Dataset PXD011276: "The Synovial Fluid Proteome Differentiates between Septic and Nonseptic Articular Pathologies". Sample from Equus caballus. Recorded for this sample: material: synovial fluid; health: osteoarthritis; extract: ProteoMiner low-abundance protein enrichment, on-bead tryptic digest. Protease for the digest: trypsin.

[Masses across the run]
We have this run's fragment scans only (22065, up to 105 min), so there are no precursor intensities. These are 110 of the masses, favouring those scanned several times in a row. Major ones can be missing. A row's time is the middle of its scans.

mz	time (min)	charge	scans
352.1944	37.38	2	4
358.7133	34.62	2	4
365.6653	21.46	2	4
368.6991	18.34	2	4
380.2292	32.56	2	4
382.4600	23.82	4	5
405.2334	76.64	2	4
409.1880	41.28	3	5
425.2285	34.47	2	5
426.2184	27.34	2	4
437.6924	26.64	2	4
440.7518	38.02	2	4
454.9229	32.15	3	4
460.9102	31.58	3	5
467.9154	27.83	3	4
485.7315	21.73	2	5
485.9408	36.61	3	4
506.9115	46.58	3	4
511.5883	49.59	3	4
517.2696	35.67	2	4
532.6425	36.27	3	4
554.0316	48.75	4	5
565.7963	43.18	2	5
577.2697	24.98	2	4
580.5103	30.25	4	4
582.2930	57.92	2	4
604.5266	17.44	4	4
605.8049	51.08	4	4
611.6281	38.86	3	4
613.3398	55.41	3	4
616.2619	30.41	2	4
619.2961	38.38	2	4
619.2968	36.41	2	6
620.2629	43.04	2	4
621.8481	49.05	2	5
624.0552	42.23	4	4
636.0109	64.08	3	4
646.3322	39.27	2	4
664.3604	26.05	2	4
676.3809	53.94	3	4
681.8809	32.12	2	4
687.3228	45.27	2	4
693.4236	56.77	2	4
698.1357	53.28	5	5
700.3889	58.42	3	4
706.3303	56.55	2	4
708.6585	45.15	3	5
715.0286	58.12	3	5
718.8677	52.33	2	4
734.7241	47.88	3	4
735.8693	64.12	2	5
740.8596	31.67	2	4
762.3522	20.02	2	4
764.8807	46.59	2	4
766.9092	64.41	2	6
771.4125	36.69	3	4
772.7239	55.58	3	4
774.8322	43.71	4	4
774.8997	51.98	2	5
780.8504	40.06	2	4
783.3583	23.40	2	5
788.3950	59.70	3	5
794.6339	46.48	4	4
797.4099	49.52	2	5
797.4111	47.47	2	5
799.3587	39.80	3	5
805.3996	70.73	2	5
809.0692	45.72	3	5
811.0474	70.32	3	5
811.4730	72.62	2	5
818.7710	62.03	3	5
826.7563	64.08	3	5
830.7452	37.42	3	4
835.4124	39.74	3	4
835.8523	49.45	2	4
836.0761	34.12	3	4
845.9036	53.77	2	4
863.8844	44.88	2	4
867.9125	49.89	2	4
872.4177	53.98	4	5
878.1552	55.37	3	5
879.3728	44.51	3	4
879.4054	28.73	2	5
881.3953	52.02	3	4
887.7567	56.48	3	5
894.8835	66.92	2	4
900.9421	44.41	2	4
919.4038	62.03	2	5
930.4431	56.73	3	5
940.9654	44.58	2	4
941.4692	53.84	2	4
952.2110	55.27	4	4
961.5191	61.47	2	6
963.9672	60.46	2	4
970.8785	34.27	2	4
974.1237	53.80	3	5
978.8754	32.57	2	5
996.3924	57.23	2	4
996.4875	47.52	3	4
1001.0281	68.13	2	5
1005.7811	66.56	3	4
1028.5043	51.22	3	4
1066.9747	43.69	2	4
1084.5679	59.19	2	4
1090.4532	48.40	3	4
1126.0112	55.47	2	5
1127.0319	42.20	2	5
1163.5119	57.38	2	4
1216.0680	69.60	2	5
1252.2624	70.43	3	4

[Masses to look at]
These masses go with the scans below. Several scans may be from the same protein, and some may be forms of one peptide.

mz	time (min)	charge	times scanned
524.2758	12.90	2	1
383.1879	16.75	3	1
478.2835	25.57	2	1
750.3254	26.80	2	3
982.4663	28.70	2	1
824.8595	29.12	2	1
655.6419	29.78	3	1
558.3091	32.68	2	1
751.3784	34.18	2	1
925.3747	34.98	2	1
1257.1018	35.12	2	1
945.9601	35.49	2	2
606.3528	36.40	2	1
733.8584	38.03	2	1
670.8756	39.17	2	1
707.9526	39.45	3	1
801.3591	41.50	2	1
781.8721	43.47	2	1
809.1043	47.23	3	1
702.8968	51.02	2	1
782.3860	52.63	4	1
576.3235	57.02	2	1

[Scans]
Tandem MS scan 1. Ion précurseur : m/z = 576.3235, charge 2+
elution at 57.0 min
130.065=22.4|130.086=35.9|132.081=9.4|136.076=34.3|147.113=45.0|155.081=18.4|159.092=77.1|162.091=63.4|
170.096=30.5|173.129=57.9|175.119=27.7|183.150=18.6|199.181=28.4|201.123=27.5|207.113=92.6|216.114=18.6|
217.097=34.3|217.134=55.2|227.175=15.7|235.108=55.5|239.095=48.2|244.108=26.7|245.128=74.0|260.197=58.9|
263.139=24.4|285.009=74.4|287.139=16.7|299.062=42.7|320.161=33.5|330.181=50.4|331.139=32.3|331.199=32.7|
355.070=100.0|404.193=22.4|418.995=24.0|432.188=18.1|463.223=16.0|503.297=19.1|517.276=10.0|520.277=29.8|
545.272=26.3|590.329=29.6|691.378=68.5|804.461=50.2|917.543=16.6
Suggested sequence: FSILTSGWLK [90%]
Protein: Matrix remodeling associated 5 (MXRA5, F6PJV0)
Fragment annotation:
m/z 207.113: a2
m/z 159.092: imm. W
m/z 691.378: y6
m/z 260.197: y2
m/z 235.108: b2
m/z 330.181: b3-H2O
m/z 804.461: y7
m/z 147.113: y1
m/z 130.086: y1-NH3
m/z 217.097: b2-H2O
m/z 331.139: internal SGW
m/z 590.329: y5
m/z 503.297: y4
m/z 432.188: internal TSGW
m/z 917.543: y8

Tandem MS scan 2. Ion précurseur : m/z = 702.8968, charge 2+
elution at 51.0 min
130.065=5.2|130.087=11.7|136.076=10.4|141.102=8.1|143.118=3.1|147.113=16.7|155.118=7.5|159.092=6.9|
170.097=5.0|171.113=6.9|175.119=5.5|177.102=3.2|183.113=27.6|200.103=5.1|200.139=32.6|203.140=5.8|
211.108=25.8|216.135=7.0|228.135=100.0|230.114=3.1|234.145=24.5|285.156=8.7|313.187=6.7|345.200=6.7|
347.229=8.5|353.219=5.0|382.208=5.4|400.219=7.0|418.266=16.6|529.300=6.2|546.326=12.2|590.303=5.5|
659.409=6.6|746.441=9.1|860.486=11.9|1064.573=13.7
Suggested sequence: INLGFNSIQALSK [99%]
Protein: Matrix remodeling associated 5 (MXRA5, F6PJV0)
Fragment annotation:
m/z 228.135: b2
m/z 200.139: a2
m/z 211.108: b2-NH3
m/z 234.145: y2
m/z 147.113: y1
m/z 418.266: y4
m/z 1064.573: y10
m/z 546.326: y5
m/z 860.486: y8
m/z 130.087: y1-NH3
m/z 746.441: y7
m/z 285.156: internal NLG
m/z 347.229: y3
m/z 216.135: y2-H2O
m/z 400.219: internal SIQA
m/z 171.113: internal LG
m/z 313.187: internal IQA
m/z 659.409: y6
m/z 529.300: y5-NH3
m/z 200.103: internal QA
m/z 143.118: internal LG-CO

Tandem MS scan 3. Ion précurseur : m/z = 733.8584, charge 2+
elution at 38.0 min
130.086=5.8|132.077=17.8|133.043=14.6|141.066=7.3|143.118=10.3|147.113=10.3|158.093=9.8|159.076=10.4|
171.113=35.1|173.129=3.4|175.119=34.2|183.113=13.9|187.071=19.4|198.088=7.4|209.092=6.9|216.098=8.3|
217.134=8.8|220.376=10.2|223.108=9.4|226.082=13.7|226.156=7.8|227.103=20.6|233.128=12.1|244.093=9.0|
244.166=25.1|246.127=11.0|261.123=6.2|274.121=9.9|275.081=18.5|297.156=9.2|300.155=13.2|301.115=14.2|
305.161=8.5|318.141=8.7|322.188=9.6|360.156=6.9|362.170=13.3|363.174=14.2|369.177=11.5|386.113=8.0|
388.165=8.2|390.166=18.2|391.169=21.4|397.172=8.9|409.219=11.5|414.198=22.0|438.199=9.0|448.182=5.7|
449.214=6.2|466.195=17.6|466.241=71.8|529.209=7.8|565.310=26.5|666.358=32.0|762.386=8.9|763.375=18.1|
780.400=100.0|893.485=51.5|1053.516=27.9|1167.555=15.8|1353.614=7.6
Suggested sequence: LGENC[Carbamidomethyl]INTVGSFR [99%]
Protein: Fibulin-1 (FBLN1, A0A3Q2GXX5)
Fragment annotation:
m/z 780.400: y7
m/z 466.241: y4
m/z 893.485: y8
m/z 171.113: b2
m/z 175.119: y1
m/z 666.358: y6
m/z 1053.516: y9
m/z 565.310: y5
m/z 414.198: b4
m/z 187.071: internal GE
m/z 275.081: internal NC[Carbamidomethyl]
m/z 763.375: y7-NH3
m/z 1167.555: y10
m/z 133.043: imm. C(cam)
m/z 301.115: internal GEN
m/z 226.082: internal EN-H2O
m/z 300.155: b3
m/z 409.219: y3
m/z 246.127: internal C[Carbamidomethyl]I-CO
m/z 159.076: internal GE-CO
m/z 143.118: a2
m/z 274.121: internal C[Carbamidomethyl]I
m/z 158.093: y1-NH3
m/z 322.188: y2
m/z 244.093: internal EN
m/z 762.386: y7-H2O
m/z 397.172: b4-NH3
m/z 305.161: y2-NH3
m/z 216.098: internal NT
m/z 388.165: internal NC[Carbamidomethyl]I
m/z 1353.614: y12
m/z 198.088: internal NT-H2O
m/z 449.214: y4-NH3

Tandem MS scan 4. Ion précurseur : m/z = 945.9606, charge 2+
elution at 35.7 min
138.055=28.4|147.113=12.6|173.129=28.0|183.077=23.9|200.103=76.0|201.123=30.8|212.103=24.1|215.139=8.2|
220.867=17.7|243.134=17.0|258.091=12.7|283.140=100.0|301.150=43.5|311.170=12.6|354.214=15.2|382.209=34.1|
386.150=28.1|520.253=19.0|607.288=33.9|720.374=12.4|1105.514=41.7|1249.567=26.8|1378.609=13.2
Suggested sequence: AQTVLEGSPC[Carbamidomethyl]QLSC[Carbamidomethyl]NVK [99%]
Protein: Matrix remodeling associated 5 (MXRA5, F6PJV0)
Fragment annotation:
m/z 283.140: b3-H2O
m/z 200.103: b2
m/z 301.150: b3
m/z 1105.514: y9
m/z 382.209: b4-H2O
m/z 607.288: y5
m/z 201.123: internal TV
m/z 386.150: internal PC[Carbamidomethyl]Q
m/z 173.129: internal TV-CO
m/z 1249.567: y11
m/z 183.077: b2-NH3
m/z 520.253: y4
m/z 243.134: internal LE
m/z 1378.609: y12
m/z 258.091: internal PC[Carbamidomethyl]
m/z 147.113: y1
m/z 720.374: y6
m/z 215.139: internal LE-CO

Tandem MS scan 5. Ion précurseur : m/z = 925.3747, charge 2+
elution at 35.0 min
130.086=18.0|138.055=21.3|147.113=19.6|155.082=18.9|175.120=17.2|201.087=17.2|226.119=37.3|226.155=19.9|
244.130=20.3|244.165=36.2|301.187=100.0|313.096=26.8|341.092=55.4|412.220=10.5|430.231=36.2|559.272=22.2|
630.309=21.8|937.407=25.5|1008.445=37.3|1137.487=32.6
Suggested sequence: no reliable match

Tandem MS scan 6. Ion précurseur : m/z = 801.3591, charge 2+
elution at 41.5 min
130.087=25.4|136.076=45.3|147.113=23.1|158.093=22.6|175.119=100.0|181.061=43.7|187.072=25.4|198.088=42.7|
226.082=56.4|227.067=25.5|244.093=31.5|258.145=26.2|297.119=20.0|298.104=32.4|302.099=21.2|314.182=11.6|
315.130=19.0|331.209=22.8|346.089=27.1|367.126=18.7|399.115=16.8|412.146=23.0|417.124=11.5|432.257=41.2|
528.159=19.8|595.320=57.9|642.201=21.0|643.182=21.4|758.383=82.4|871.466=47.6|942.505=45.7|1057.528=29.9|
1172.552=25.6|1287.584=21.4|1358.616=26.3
Suggested sequence: QDADDDALYYTGVR [99%]
Protein: Matrix remodeling associated 5 (MXRA5, F6PJV0)
Fragment annotation:
m/z 175.119: y1
m/z 758.383: y6
m/z 595.320: y5
m/z 226.082: b2-H2O
m/z 871.466: y7
m/z 942.505: y8
m/z 136.076: imm. Y
m/z 432.257: y4
m/z 298.104: b3-NH3
m/z 244.093: b2
m/z 1057.528: y9
m/z 346.089: internal DDD
m/z 1358.616: y12
m/z 258.145: internal TGV
m/z 1172.552: y10
m/z 227.067: b2-NH3
m/z 187.072: internal DA
m/z 412.146: b4-H2O
m/z 331.209: y3
m/z 158.093: y1-NH3
m/z 643.182: b6-NH3
m/z 1287.584: y11
m/z 302.099: internal DAD
m/z 642.201: b6-H2O
m/z 297.119: b3-H2O
m/z 528.159: b5-NH3
m/z 315.130: b3
m/z 314.182: y3-NH3
m/z 417.124: internal DADD

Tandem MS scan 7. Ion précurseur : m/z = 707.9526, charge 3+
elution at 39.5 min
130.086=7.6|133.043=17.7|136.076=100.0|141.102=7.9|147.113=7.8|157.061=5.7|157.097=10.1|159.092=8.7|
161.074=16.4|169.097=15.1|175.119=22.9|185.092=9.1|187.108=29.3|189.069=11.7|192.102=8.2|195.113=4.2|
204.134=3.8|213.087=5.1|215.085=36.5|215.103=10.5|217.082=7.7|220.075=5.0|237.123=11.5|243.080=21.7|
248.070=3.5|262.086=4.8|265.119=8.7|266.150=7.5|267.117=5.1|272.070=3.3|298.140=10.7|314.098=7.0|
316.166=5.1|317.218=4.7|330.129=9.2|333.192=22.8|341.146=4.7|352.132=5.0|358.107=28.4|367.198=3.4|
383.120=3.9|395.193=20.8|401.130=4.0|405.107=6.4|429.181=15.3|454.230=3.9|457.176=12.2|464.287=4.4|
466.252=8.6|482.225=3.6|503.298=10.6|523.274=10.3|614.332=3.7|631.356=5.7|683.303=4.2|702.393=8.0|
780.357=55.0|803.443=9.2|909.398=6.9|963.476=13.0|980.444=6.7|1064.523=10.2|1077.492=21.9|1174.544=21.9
Suggested sequence: C[Pyro-carbamidomethyl]VDVDEC[Carbamidomethyl]SPPAEPC[Carbamidomethyl]GPGHR [75%]
Protein: Fibulin-1 (FBLN1, A0A3Q2GXX5), if the peptide is right
Fragment annotation:
m/z 780.357: y7
m/z 215.085: a2
m/z 358.107: b3
m/z 175.119: y1
m/z 1174.544: y11
m/z 1077.492: y10
m/z 243.080: b2
m/z 395.193: internal PPAE
m/z 133.043: imm. C(cam)
m/z 429.181: a4
m/z 457.176: b4
m/z 298.140: internal PAE
m/z 523.274: y5
m/z 330.129: internal DVD
m/z 466.252: y4
m/z 266.150: internal PPA
m/z 909.398: y8
m/z 980.444: y9
m/z 405.107: internal DEC[Carbamidomethyl]
m/z 683.303: y6

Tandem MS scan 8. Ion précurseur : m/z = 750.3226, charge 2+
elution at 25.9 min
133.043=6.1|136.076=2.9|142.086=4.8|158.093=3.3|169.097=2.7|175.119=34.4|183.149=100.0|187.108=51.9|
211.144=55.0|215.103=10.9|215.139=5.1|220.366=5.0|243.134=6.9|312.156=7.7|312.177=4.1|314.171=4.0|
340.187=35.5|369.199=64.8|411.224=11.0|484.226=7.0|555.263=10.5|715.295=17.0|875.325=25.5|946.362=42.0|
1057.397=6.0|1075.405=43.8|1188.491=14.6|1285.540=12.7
Suggested sequence: DVPLEAC[Carbamidomethyl]C[Carbamidomethyl]ADGHR [99%]
Protein: Fibulin-1 (FBLN1, A0A3Q2GXX5)
Fragment annotation:
m/z 183.149: internal PL-CO
m/z 369.199: y3
m/z 211.144: internal PL
m/z 187.108: a2
m/z 1075.405: y9
m/z 946.362: y8
m/z 340.187: internal PLE
m/z 175.119: y1
m/z 875.325: y7
m/z 715.295: y6
m/z 1188.491: y10
m/z 1285.540: y11
m/z 411.224: internal PLEA
m/z 215.103: b2
m/z 555.263: y5
m/z 312.156: b3
m/z 484.226: y4
m/z 243.134: internal LE
m/z 133.043: imm. C(cam)
m/z 1057.397: y9-H2O
m/z 215.139: internal LE-CO
m/z 312.177: y2
m/z 314.171: internal LEA
m/z 158.093: y1-NH3

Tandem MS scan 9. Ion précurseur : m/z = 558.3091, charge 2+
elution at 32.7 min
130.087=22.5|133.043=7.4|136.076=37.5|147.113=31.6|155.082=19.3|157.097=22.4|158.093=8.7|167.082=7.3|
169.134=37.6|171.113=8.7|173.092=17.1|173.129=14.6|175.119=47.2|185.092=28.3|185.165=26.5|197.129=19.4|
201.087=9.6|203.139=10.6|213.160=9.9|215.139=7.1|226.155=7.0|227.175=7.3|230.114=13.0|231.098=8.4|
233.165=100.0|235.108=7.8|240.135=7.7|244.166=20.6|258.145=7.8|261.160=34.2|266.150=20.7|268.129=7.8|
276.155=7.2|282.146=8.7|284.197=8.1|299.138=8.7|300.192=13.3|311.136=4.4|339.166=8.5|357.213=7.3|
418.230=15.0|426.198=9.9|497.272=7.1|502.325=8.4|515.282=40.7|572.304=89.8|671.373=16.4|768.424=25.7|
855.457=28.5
Suggested sequence: LFSPVGPP[Oxidation]ASK [70%]
Protein: Matrix remodeling associated 5 (MXRA5, F6PJV0), if the peptide is right
Fragment annotation:
m/z 233.165: a2
m/z 572.304: y6
m/z 515.282: y5
m/z 169.134: internal PV-CO
m/z 261.160: b2
m/z 147.113: y1
m/z 855.457: y9
m/z 185.092: internal SP
m/z 768.424: y8
m/z 130.087: y1-NH3
m/z 157.097: internal VG
m/z 197.129: internal PV
m/z 155.082: internal GP
m/z 671.373: y7
m/z 418.230: y4
m/z 282.146: internal PP[Oxidation]A
m/z 339.166: internal GPP[Oxidation]A
m/z 235.108: internal FS
m/z 268.129: internal GPP[Oxidation]
m/z 258.145: y5++
m/z 167.082: internal SP-H2O
m/z 497.272: y5-H2O

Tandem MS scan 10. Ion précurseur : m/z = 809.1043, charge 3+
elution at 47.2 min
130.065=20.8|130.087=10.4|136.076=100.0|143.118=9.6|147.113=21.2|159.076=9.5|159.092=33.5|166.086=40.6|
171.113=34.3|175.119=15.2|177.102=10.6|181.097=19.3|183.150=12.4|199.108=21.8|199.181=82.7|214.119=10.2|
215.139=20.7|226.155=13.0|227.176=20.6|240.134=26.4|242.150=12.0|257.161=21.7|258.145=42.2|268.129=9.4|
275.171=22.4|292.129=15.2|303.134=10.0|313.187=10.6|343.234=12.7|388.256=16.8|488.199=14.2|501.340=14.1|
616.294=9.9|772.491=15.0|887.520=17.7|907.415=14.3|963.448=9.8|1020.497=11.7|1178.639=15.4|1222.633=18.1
Suggested sequence: LIPTSSDKYQIYQDGTLLIQK with an M+1 precursor [80%]; alternatively LIPTSSDKYQ[Deamidated]IYQDGTLLIQK [5%]
Either deamidation, or the instrument picked a heavier isotope.
Protein: Matrix remodeling associated 5 (MXRA5, F6PJV0)
Fragment annotation for the leading candidate:
m/z 136.076: imm. Y
m/z 199.181: a2
m/z 258.145: y2-NH3
m/z 171.113: internal PT-CO
m/z 275.171: y2
m/z 199.108: internal PT
m/z 257.161: y2-H2O
m/z 147.113: y1
m/z 215.139: internal TL
m/z 227.176: b2
m/z 181.097: internal PT-H2O
m/z 887.520: y8
m/z 388.256: y3
m/z 1178.639: y10
m/z 292.129: internal YQ
m/z 772.491: y7
m/z 488.199: internal PTSSD
m/z 501.340: y4
m/z 242.150: internal QI
m/z 130.087: y1-NH3
m/z 616.294: internal PTSSDK
m/z 159.076: internal GT

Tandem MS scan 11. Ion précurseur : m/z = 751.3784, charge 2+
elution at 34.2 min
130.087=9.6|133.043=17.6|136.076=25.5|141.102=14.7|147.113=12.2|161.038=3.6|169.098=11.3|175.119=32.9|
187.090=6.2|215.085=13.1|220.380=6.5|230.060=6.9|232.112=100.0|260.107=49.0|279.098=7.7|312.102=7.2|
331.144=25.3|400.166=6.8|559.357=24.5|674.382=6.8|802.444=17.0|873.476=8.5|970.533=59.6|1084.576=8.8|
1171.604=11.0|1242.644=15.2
Suggested sequence: C[Carbamidomethyl]VASNPAGADSLAIR [99%]
Protein: Matrix remodeling associated 5 (MXRA5, F6PJV0)
Fragment annotation:
m/z 232.112: a2
m/z 970.533: y10
m/z 260.107: b2
m/z 175.119: y1
m/z 331.144: b3
m/z 559.357: y5
m/z 133.043: a1
m/z 802.444: y8
m/z 1242.644: y13
m/z 141.102: internal PA-CO
m/z 169.098: internal PA
m/z 1171.604: y12
m/z 1084.576: y11
m/z 873.476: y9
m/z 674.382: y6
m/z 400.166: b4-H2O

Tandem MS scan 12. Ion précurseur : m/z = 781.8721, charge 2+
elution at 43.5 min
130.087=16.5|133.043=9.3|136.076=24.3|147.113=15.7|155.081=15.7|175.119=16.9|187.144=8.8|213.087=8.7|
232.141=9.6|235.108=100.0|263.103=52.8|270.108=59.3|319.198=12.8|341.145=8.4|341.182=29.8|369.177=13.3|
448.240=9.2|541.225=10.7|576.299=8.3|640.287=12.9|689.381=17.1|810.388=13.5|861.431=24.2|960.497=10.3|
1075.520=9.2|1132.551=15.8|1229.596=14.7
Suggested sequence: DFAPGDVGDLQETAK [99%]
Protein: Fibulin-1 (FBLN1, A0A3Q2GXX5)
Fragment annotation:
m/z 235.108: a2
m/z 270.108: internal PGD
m/z 263.103: b2
m/z 861.431: y8
m/z 689.381: y6
m/z 130.087: y1-NH3
m/z 1132.551: y11
m/z 155.081: internal PG
m/z 147.113: y1
m/z 1229.596: y12
m/z 369.177: internal PGDV
m/z 319.198: y3
m/z 541.225: internal PGDVGD
m/z 960.497: y9
m/z 448.240: y4
m/z 1075.520: y10
m/z 341.145: internal APGD
m/z 576.299: y5

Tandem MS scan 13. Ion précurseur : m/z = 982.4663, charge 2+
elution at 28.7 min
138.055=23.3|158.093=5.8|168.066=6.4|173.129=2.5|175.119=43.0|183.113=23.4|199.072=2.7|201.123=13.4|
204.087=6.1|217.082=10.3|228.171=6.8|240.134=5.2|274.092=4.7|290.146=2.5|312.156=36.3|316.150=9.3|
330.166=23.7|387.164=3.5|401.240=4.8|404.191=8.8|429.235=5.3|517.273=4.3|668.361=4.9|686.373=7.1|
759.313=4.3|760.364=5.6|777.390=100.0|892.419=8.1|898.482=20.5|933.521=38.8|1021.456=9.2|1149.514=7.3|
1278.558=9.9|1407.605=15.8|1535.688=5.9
Suggested sequence: ISEVKEEQEDPYLNDR [99%]
Protein: Fibulin-1 (FBLN1, A0A3Q2GXX5)
Fragment annotation:
m/z 777.390: y6
m/z 175.119: y1
m/z 312.156: b3-H2O
m/z 330.166: b3
m/z 183.113: b2-H2O
m/z 1407.605: y11
m/z 201.123: b2
m/z 217.082: internal SE
m/z 1278.558: y10
m/z 316.150: internal SEV
m/z 1021.456: y8
m/z 404.191: y3
m/z 892.419: y7
m/z 1149.514: y9
m/z 686.373: b6
m/z 228.171: internal VK
m/z 1535.688: y12
m/z 158.093: y1-NH3
m/z 760.364: y6-NH3
m/z 429.235: b4
m/z 668.361: b6-H2O
m/z 401.240: a4
m/z 517.273: y4
m/z 387.164: y3-NH3
m/z 199.072: internal SE-H2O
m/z 290.146: y2
m/z 173.129: a2

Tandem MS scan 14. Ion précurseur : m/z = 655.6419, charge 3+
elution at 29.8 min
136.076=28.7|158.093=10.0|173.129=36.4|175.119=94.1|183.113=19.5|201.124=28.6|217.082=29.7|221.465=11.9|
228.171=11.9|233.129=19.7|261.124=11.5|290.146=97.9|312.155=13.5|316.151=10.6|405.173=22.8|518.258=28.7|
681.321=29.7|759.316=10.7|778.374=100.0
Relative to scan 13, the neutral mass is about 0.99 Da heavier. Shared peaks include that scan's b2, y1 and y2. Shifted by that mass: that scan's y3 to 405.173, y4 to 518.258, y6 to 778.374.
Suggested sequence: ISEVKEEQEDPYLN[Deamidated]DR [90%]
Protein: Fibulin-1 (FBLN1, A0A3Q2GXX5)
Fragment annotation:
m/z 778.374: y6
m/z 290.146: y2
m/z 175.119: y1
m/z 173.129: a2
m/z 217.082: internal SE
m/z 681.321: y5
m/z 136.076: imm. Y
m/z 518.258: y4
m/z 201.124: b2
m/z 405.173: y3
m/z 233.129: internal PY-CO
m/z 183.113: b2-H2O
m/z 312.155: b3-H2O
m/z 228.171: internal VK
m/z 261.124: internal PY
m/z 316.151: internal SEV
m/z 158.093: y1-NH3

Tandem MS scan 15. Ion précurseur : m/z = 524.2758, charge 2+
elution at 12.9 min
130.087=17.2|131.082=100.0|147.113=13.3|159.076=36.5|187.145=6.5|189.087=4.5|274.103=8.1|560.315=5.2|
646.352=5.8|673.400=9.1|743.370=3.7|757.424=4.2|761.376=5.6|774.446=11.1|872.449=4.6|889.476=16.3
Suggested sequence: SADTLRQEK [99%]
Protein: Fibulin-1 (FBLN1, A0A3Q2GXX5)
Fragment annotation:
m/z 131.082: a2
m/z 159.076: b2
m/z 130.087: y1-NH3
m/z 889.476: y7
m/z 147.113: y1
m/z 774.446: y6
m/z 673.400: y5
m/z 274.103: b3
m/z 560.315: y4
m/z 872.449: y7-NH3
m/z 757.424: y6-NH3

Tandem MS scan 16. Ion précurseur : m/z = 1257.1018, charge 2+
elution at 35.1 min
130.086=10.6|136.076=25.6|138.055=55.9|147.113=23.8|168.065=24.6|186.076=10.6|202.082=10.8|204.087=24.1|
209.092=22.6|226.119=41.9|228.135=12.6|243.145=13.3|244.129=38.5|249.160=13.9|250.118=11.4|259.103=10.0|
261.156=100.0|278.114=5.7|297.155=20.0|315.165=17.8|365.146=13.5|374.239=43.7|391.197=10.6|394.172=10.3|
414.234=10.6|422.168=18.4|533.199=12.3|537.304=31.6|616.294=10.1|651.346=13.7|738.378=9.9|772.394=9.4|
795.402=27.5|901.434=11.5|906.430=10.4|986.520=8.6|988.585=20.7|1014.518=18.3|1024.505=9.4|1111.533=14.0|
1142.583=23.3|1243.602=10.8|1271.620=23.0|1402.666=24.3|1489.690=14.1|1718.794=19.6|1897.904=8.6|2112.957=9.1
Suggested sequence: unassigned

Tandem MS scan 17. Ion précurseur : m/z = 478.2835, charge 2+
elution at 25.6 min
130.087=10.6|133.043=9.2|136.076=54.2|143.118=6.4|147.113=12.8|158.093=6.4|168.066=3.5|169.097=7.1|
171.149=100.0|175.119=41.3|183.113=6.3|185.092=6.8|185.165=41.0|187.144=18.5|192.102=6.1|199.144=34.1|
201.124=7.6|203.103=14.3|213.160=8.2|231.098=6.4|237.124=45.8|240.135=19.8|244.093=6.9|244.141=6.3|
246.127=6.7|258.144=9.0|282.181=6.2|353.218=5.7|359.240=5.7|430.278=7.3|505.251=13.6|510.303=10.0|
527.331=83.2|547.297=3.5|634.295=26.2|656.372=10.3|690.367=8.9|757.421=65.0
Suggested sequence: VVTEPAAIR [99%]
Protein: Matrix remodeling associated 5 (MXRA5, F6PJV0)
Fragment annotation:
m/z 171.149: a2
m/z 527.331: y5
m/z 757.421: y7
m/z 175.119: y1
m/z 199.144: b2
m/z 240.135: internal PAA
m/z 203.103: internal TE-CO
m/z 656.372: y6
m/z 510.303: y5-NH3
m/z 201.124: internal VT
m/z 430.278: y4
m/z 169.097: internal PA
m/z 231.098: internal TE
m/z 158.093: y1-NH3
m/z 183.113: internal VT-H2O
m/z 282.181: b3-H2O
m/z 359.240: y3
m/z 353.218: internal PAAI

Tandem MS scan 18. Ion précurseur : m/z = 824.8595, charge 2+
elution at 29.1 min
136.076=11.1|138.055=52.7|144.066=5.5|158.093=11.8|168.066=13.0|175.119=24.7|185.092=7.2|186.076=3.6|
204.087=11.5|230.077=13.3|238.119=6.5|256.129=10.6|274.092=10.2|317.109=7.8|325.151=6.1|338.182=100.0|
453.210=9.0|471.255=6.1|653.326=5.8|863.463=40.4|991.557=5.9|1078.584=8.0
Suggested sequence: ISHAGEYTC[Carbamidomethyl]EYYR [60%]
Protein: Ig-like domain-containing protein (LOC100630360, A0A9L0S9H7), if the peptide is right
Fragment annotation:
m/z 338.182: b3
m/z 175.119: y1
m/z 158.093: y1-NH3
m/z 136.076: imm. Y

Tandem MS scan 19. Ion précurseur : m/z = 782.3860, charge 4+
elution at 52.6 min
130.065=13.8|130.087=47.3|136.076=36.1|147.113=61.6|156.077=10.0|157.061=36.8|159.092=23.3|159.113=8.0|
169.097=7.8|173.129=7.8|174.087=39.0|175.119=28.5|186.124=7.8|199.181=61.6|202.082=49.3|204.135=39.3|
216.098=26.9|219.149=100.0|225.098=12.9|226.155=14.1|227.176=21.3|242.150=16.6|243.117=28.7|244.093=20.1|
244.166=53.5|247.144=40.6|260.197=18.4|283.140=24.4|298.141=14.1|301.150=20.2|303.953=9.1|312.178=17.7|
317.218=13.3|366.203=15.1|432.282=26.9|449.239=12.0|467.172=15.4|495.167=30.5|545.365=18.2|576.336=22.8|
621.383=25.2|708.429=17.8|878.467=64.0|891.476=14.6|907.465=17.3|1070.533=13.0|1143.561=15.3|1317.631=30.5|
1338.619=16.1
Suggested sequence: unidentified

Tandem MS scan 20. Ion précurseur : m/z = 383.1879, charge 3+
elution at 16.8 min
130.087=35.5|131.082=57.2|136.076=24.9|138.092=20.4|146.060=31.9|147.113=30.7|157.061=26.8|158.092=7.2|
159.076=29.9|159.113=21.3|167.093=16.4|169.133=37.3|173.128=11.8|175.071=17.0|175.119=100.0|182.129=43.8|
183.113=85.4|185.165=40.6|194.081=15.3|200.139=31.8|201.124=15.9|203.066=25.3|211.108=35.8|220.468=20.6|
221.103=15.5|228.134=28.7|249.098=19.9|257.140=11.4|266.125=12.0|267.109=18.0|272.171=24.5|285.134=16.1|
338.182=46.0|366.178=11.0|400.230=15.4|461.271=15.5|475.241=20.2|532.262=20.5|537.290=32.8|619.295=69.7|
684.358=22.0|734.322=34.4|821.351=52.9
Suggested sequence: VQVSDSGHYR [99%]
Protein: Matrix remodeling associated 5 (MXRA5, F6PJV0)
Fragment annotation:
m/z 175.119: y1
m/z 619.295: y5
m/z 821.351: y7
m/z 338.182: y2
m/z 211.108: b2-NH3
m/z 734.322: y6
m/z 200.139: a2
m/z 228.134: b2
m/z 136.076: imm. Y
m/z 532.262: y4
m/z 475.241: y3
m/z 158.092: y1-NH3

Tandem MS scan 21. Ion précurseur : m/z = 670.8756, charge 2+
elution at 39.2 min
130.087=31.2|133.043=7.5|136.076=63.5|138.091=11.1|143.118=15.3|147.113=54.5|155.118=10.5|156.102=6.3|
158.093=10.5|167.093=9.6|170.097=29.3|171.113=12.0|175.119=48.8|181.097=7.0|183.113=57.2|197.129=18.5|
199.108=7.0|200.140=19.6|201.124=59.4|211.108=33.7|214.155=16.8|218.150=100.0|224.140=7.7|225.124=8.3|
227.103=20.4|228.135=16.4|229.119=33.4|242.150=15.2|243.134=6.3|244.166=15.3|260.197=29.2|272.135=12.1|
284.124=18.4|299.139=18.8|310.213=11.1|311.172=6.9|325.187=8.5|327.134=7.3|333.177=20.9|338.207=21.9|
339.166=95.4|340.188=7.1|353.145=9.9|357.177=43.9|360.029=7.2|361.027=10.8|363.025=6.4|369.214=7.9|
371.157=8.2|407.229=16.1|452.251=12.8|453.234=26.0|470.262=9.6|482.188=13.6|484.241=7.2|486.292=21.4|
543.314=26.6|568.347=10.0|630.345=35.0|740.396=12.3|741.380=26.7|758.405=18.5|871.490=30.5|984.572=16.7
Suggested sequence: EVQLIQSGPELK [99%]
Protein: Ig-like domain-containing protein (A0A3Q2H306)
Fragment annotation:
m/z 339.166: b3-H2O
m/z 201.124: a2
m/z 147.113: y1
m/z 357.177: b3
m/z 630.345: y6
m/z 211.108: b2-H2O
m/z 229.119: b2
m/z 130.087: y1-NH3
m/z 871.490: y8
m/z 260.197: y2
m/z 741.380: y7-NH3
m/z 543.314: y5
m/z 453.234: b4-NH3
m/z 486.292: y4
m/z 227.103: internal PE
m/z 200.140: internal VQ-CO
m/z 758.405: y7
m/z 284.124: internal GPE
m/z 214.155: internal QL-CO
m/z 984.572: y9
m/z 228.135: internal VQ
m/z 242.150: internal QL
m/z 452.251: b4-H2O
m/z 740.396: y7-H2O
m/z 470.262: b4
m/z 225.124: internal EL-H2O
m/z 371.157: internal SGPE
m/z 340.188: internal PEL
m/z 199.108: internal PE-CO
m/z 243.134: internal EL

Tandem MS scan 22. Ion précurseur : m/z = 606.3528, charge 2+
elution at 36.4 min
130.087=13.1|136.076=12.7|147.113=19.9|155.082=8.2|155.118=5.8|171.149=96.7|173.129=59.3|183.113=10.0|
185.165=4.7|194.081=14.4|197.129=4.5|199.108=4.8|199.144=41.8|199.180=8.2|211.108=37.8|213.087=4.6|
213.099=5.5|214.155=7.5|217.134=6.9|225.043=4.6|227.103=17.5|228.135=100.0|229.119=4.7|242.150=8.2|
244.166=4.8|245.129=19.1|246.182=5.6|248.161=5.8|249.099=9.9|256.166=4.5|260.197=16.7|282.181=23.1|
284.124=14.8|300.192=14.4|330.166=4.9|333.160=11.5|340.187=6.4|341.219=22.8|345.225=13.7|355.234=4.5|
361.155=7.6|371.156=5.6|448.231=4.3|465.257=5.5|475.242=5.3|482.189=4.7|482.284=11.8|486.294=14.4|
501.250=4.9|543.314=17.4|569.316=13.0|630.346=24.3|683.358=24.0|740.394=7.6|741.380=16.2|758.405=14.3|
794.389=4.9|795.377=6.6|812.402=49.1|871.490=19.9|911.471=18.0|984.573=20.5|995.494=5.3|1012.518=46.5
Against scan 21, the neutral mass is about 129.05 Da lighter. Shared peaks include that scan's y1, y2, y4, y5, y6, y7, y8 and y9. Shifted by that mass: that scan's b3 to 228.135 (b2 here), b4 to 341.219 (b3 here).
Suggested sequence: VQLIQSGPELK [99%]
Protein: Ig-like domain-containing protein (A0A3Q2H306)
Fragment annotation:
m/z 228.135: b2
m/z 211.108: b2-NH3
m/z 630.346: y6
m/z 341.219: b3
m/z 984.573: y9
m/z 147.113: y1
m/z 871.490: y8
m/z 543.314: y5
m/z 260.197: y2
m/z 741.380: y7-NH3
m/z 284.124: internal GPE
m/z 486.294: y4
m/z 758.405: y7
m/z 130.087: y1-NH3
m/z 740.394: y7-H2O
m/z 340.187: internal PEL
m/z 371.156: internal SGPE
m/z 355.234: internal QLI

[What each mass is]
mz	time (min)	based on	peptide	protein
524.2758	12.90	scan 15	SADTLRQEK	FBLN1
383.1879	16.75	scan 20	VQVSDSGHYR	MXRA5
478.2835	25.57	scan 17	VVTEPAAIR	MXRA5
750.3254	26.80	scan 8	DVPLEAC[Carbamidomethyl]C[Carbamidomethyl]ADGHR	FBLN1
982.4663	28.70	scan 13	ISEVKEEQEDPYLNDR	FBLN1
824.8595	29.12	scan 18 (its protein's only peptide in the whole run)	ISHAGEYTC[Carbamidomethyl]EYYR (uncertain)	Ig-like domain-containing protein (A0A9L0S9H7), if the peptide is right (rests on one peptide)
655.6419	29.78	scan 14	ISEVKEEQEDPYLN[Deamidated]DR	FBLN1
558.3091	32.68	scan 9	LFSPVGPP[Oxidation]ASK (uncertain)	MXRA5, if the peptide is right
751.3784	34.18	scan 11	C[Carbamidomethyl]VASNPAGADSLAIR	MXRA5
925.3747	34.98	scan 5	unknown	-
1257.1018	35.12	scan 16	unknown	-
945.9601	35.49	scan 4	AQTVLEGSPC[Carbamidomethyl]QLSC[Carbamidomethyl]NVK	MXRA5
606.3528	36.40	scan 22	VQLIQSGPELK	Ig-like domain-containing protein (A0A3Q2H306)
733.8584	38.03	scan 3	LGENC[Carbamidomethyl]INTVGSFR	FBLN1
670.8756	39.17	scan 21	EVQLIQSGPELK	Ig-like domain-containing protein (A0A3Q2H306)
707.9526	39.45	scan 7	C[Pyro-carbamidomethyl]VDVDEC[Carbamidomethyl]SPPAEPC[Carbamidomethyl]GPGHR (uncertain)	FBLN1, if the peptide is right
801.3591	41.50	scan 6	QDADDDALYYTGVR	MXRA5
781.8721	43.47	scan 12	DFAPGDVGDLQETAK	FBLN1
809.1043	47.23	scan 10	LIPTSSDKYQIYQDGTLLIQK with an M+1 precursor (uncertain)	MXRA5
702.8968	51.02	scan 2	INLGFNSIQALSK	MXRA5
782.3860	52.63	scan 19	unknown	-
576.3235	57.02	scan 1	FSILTSGWLK	MXRA5

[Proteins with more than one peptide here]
- Scans 1, 2, 4, 6, 10, 11, 17 and 20: 8 peptides of Matrix remodeling associated 5 (MXRA5, F6PJV0). These scans cover residues 85-97, 432-445, 511-527, 555-564, 664-673, 2048-2062, 2364-2372 and 2410-2430 of its 2851 residues. Scan 9 may belong here too.
- Scans 3, 8, 12, 13, 14 and 15: 5 peptides of Fibulin-1 (FBLN1, A0A3Q2GXX5). These scans cover residues 29-41, 151-181, 231-243 and 565-573 of its 705 residues. Scan 7 may belong here too.
- Scans 21 and 22: 2 peptides of Ig-like domain-containing protein (A0A3Q2H306). These scans cover residues 1-12 of its 101 residues.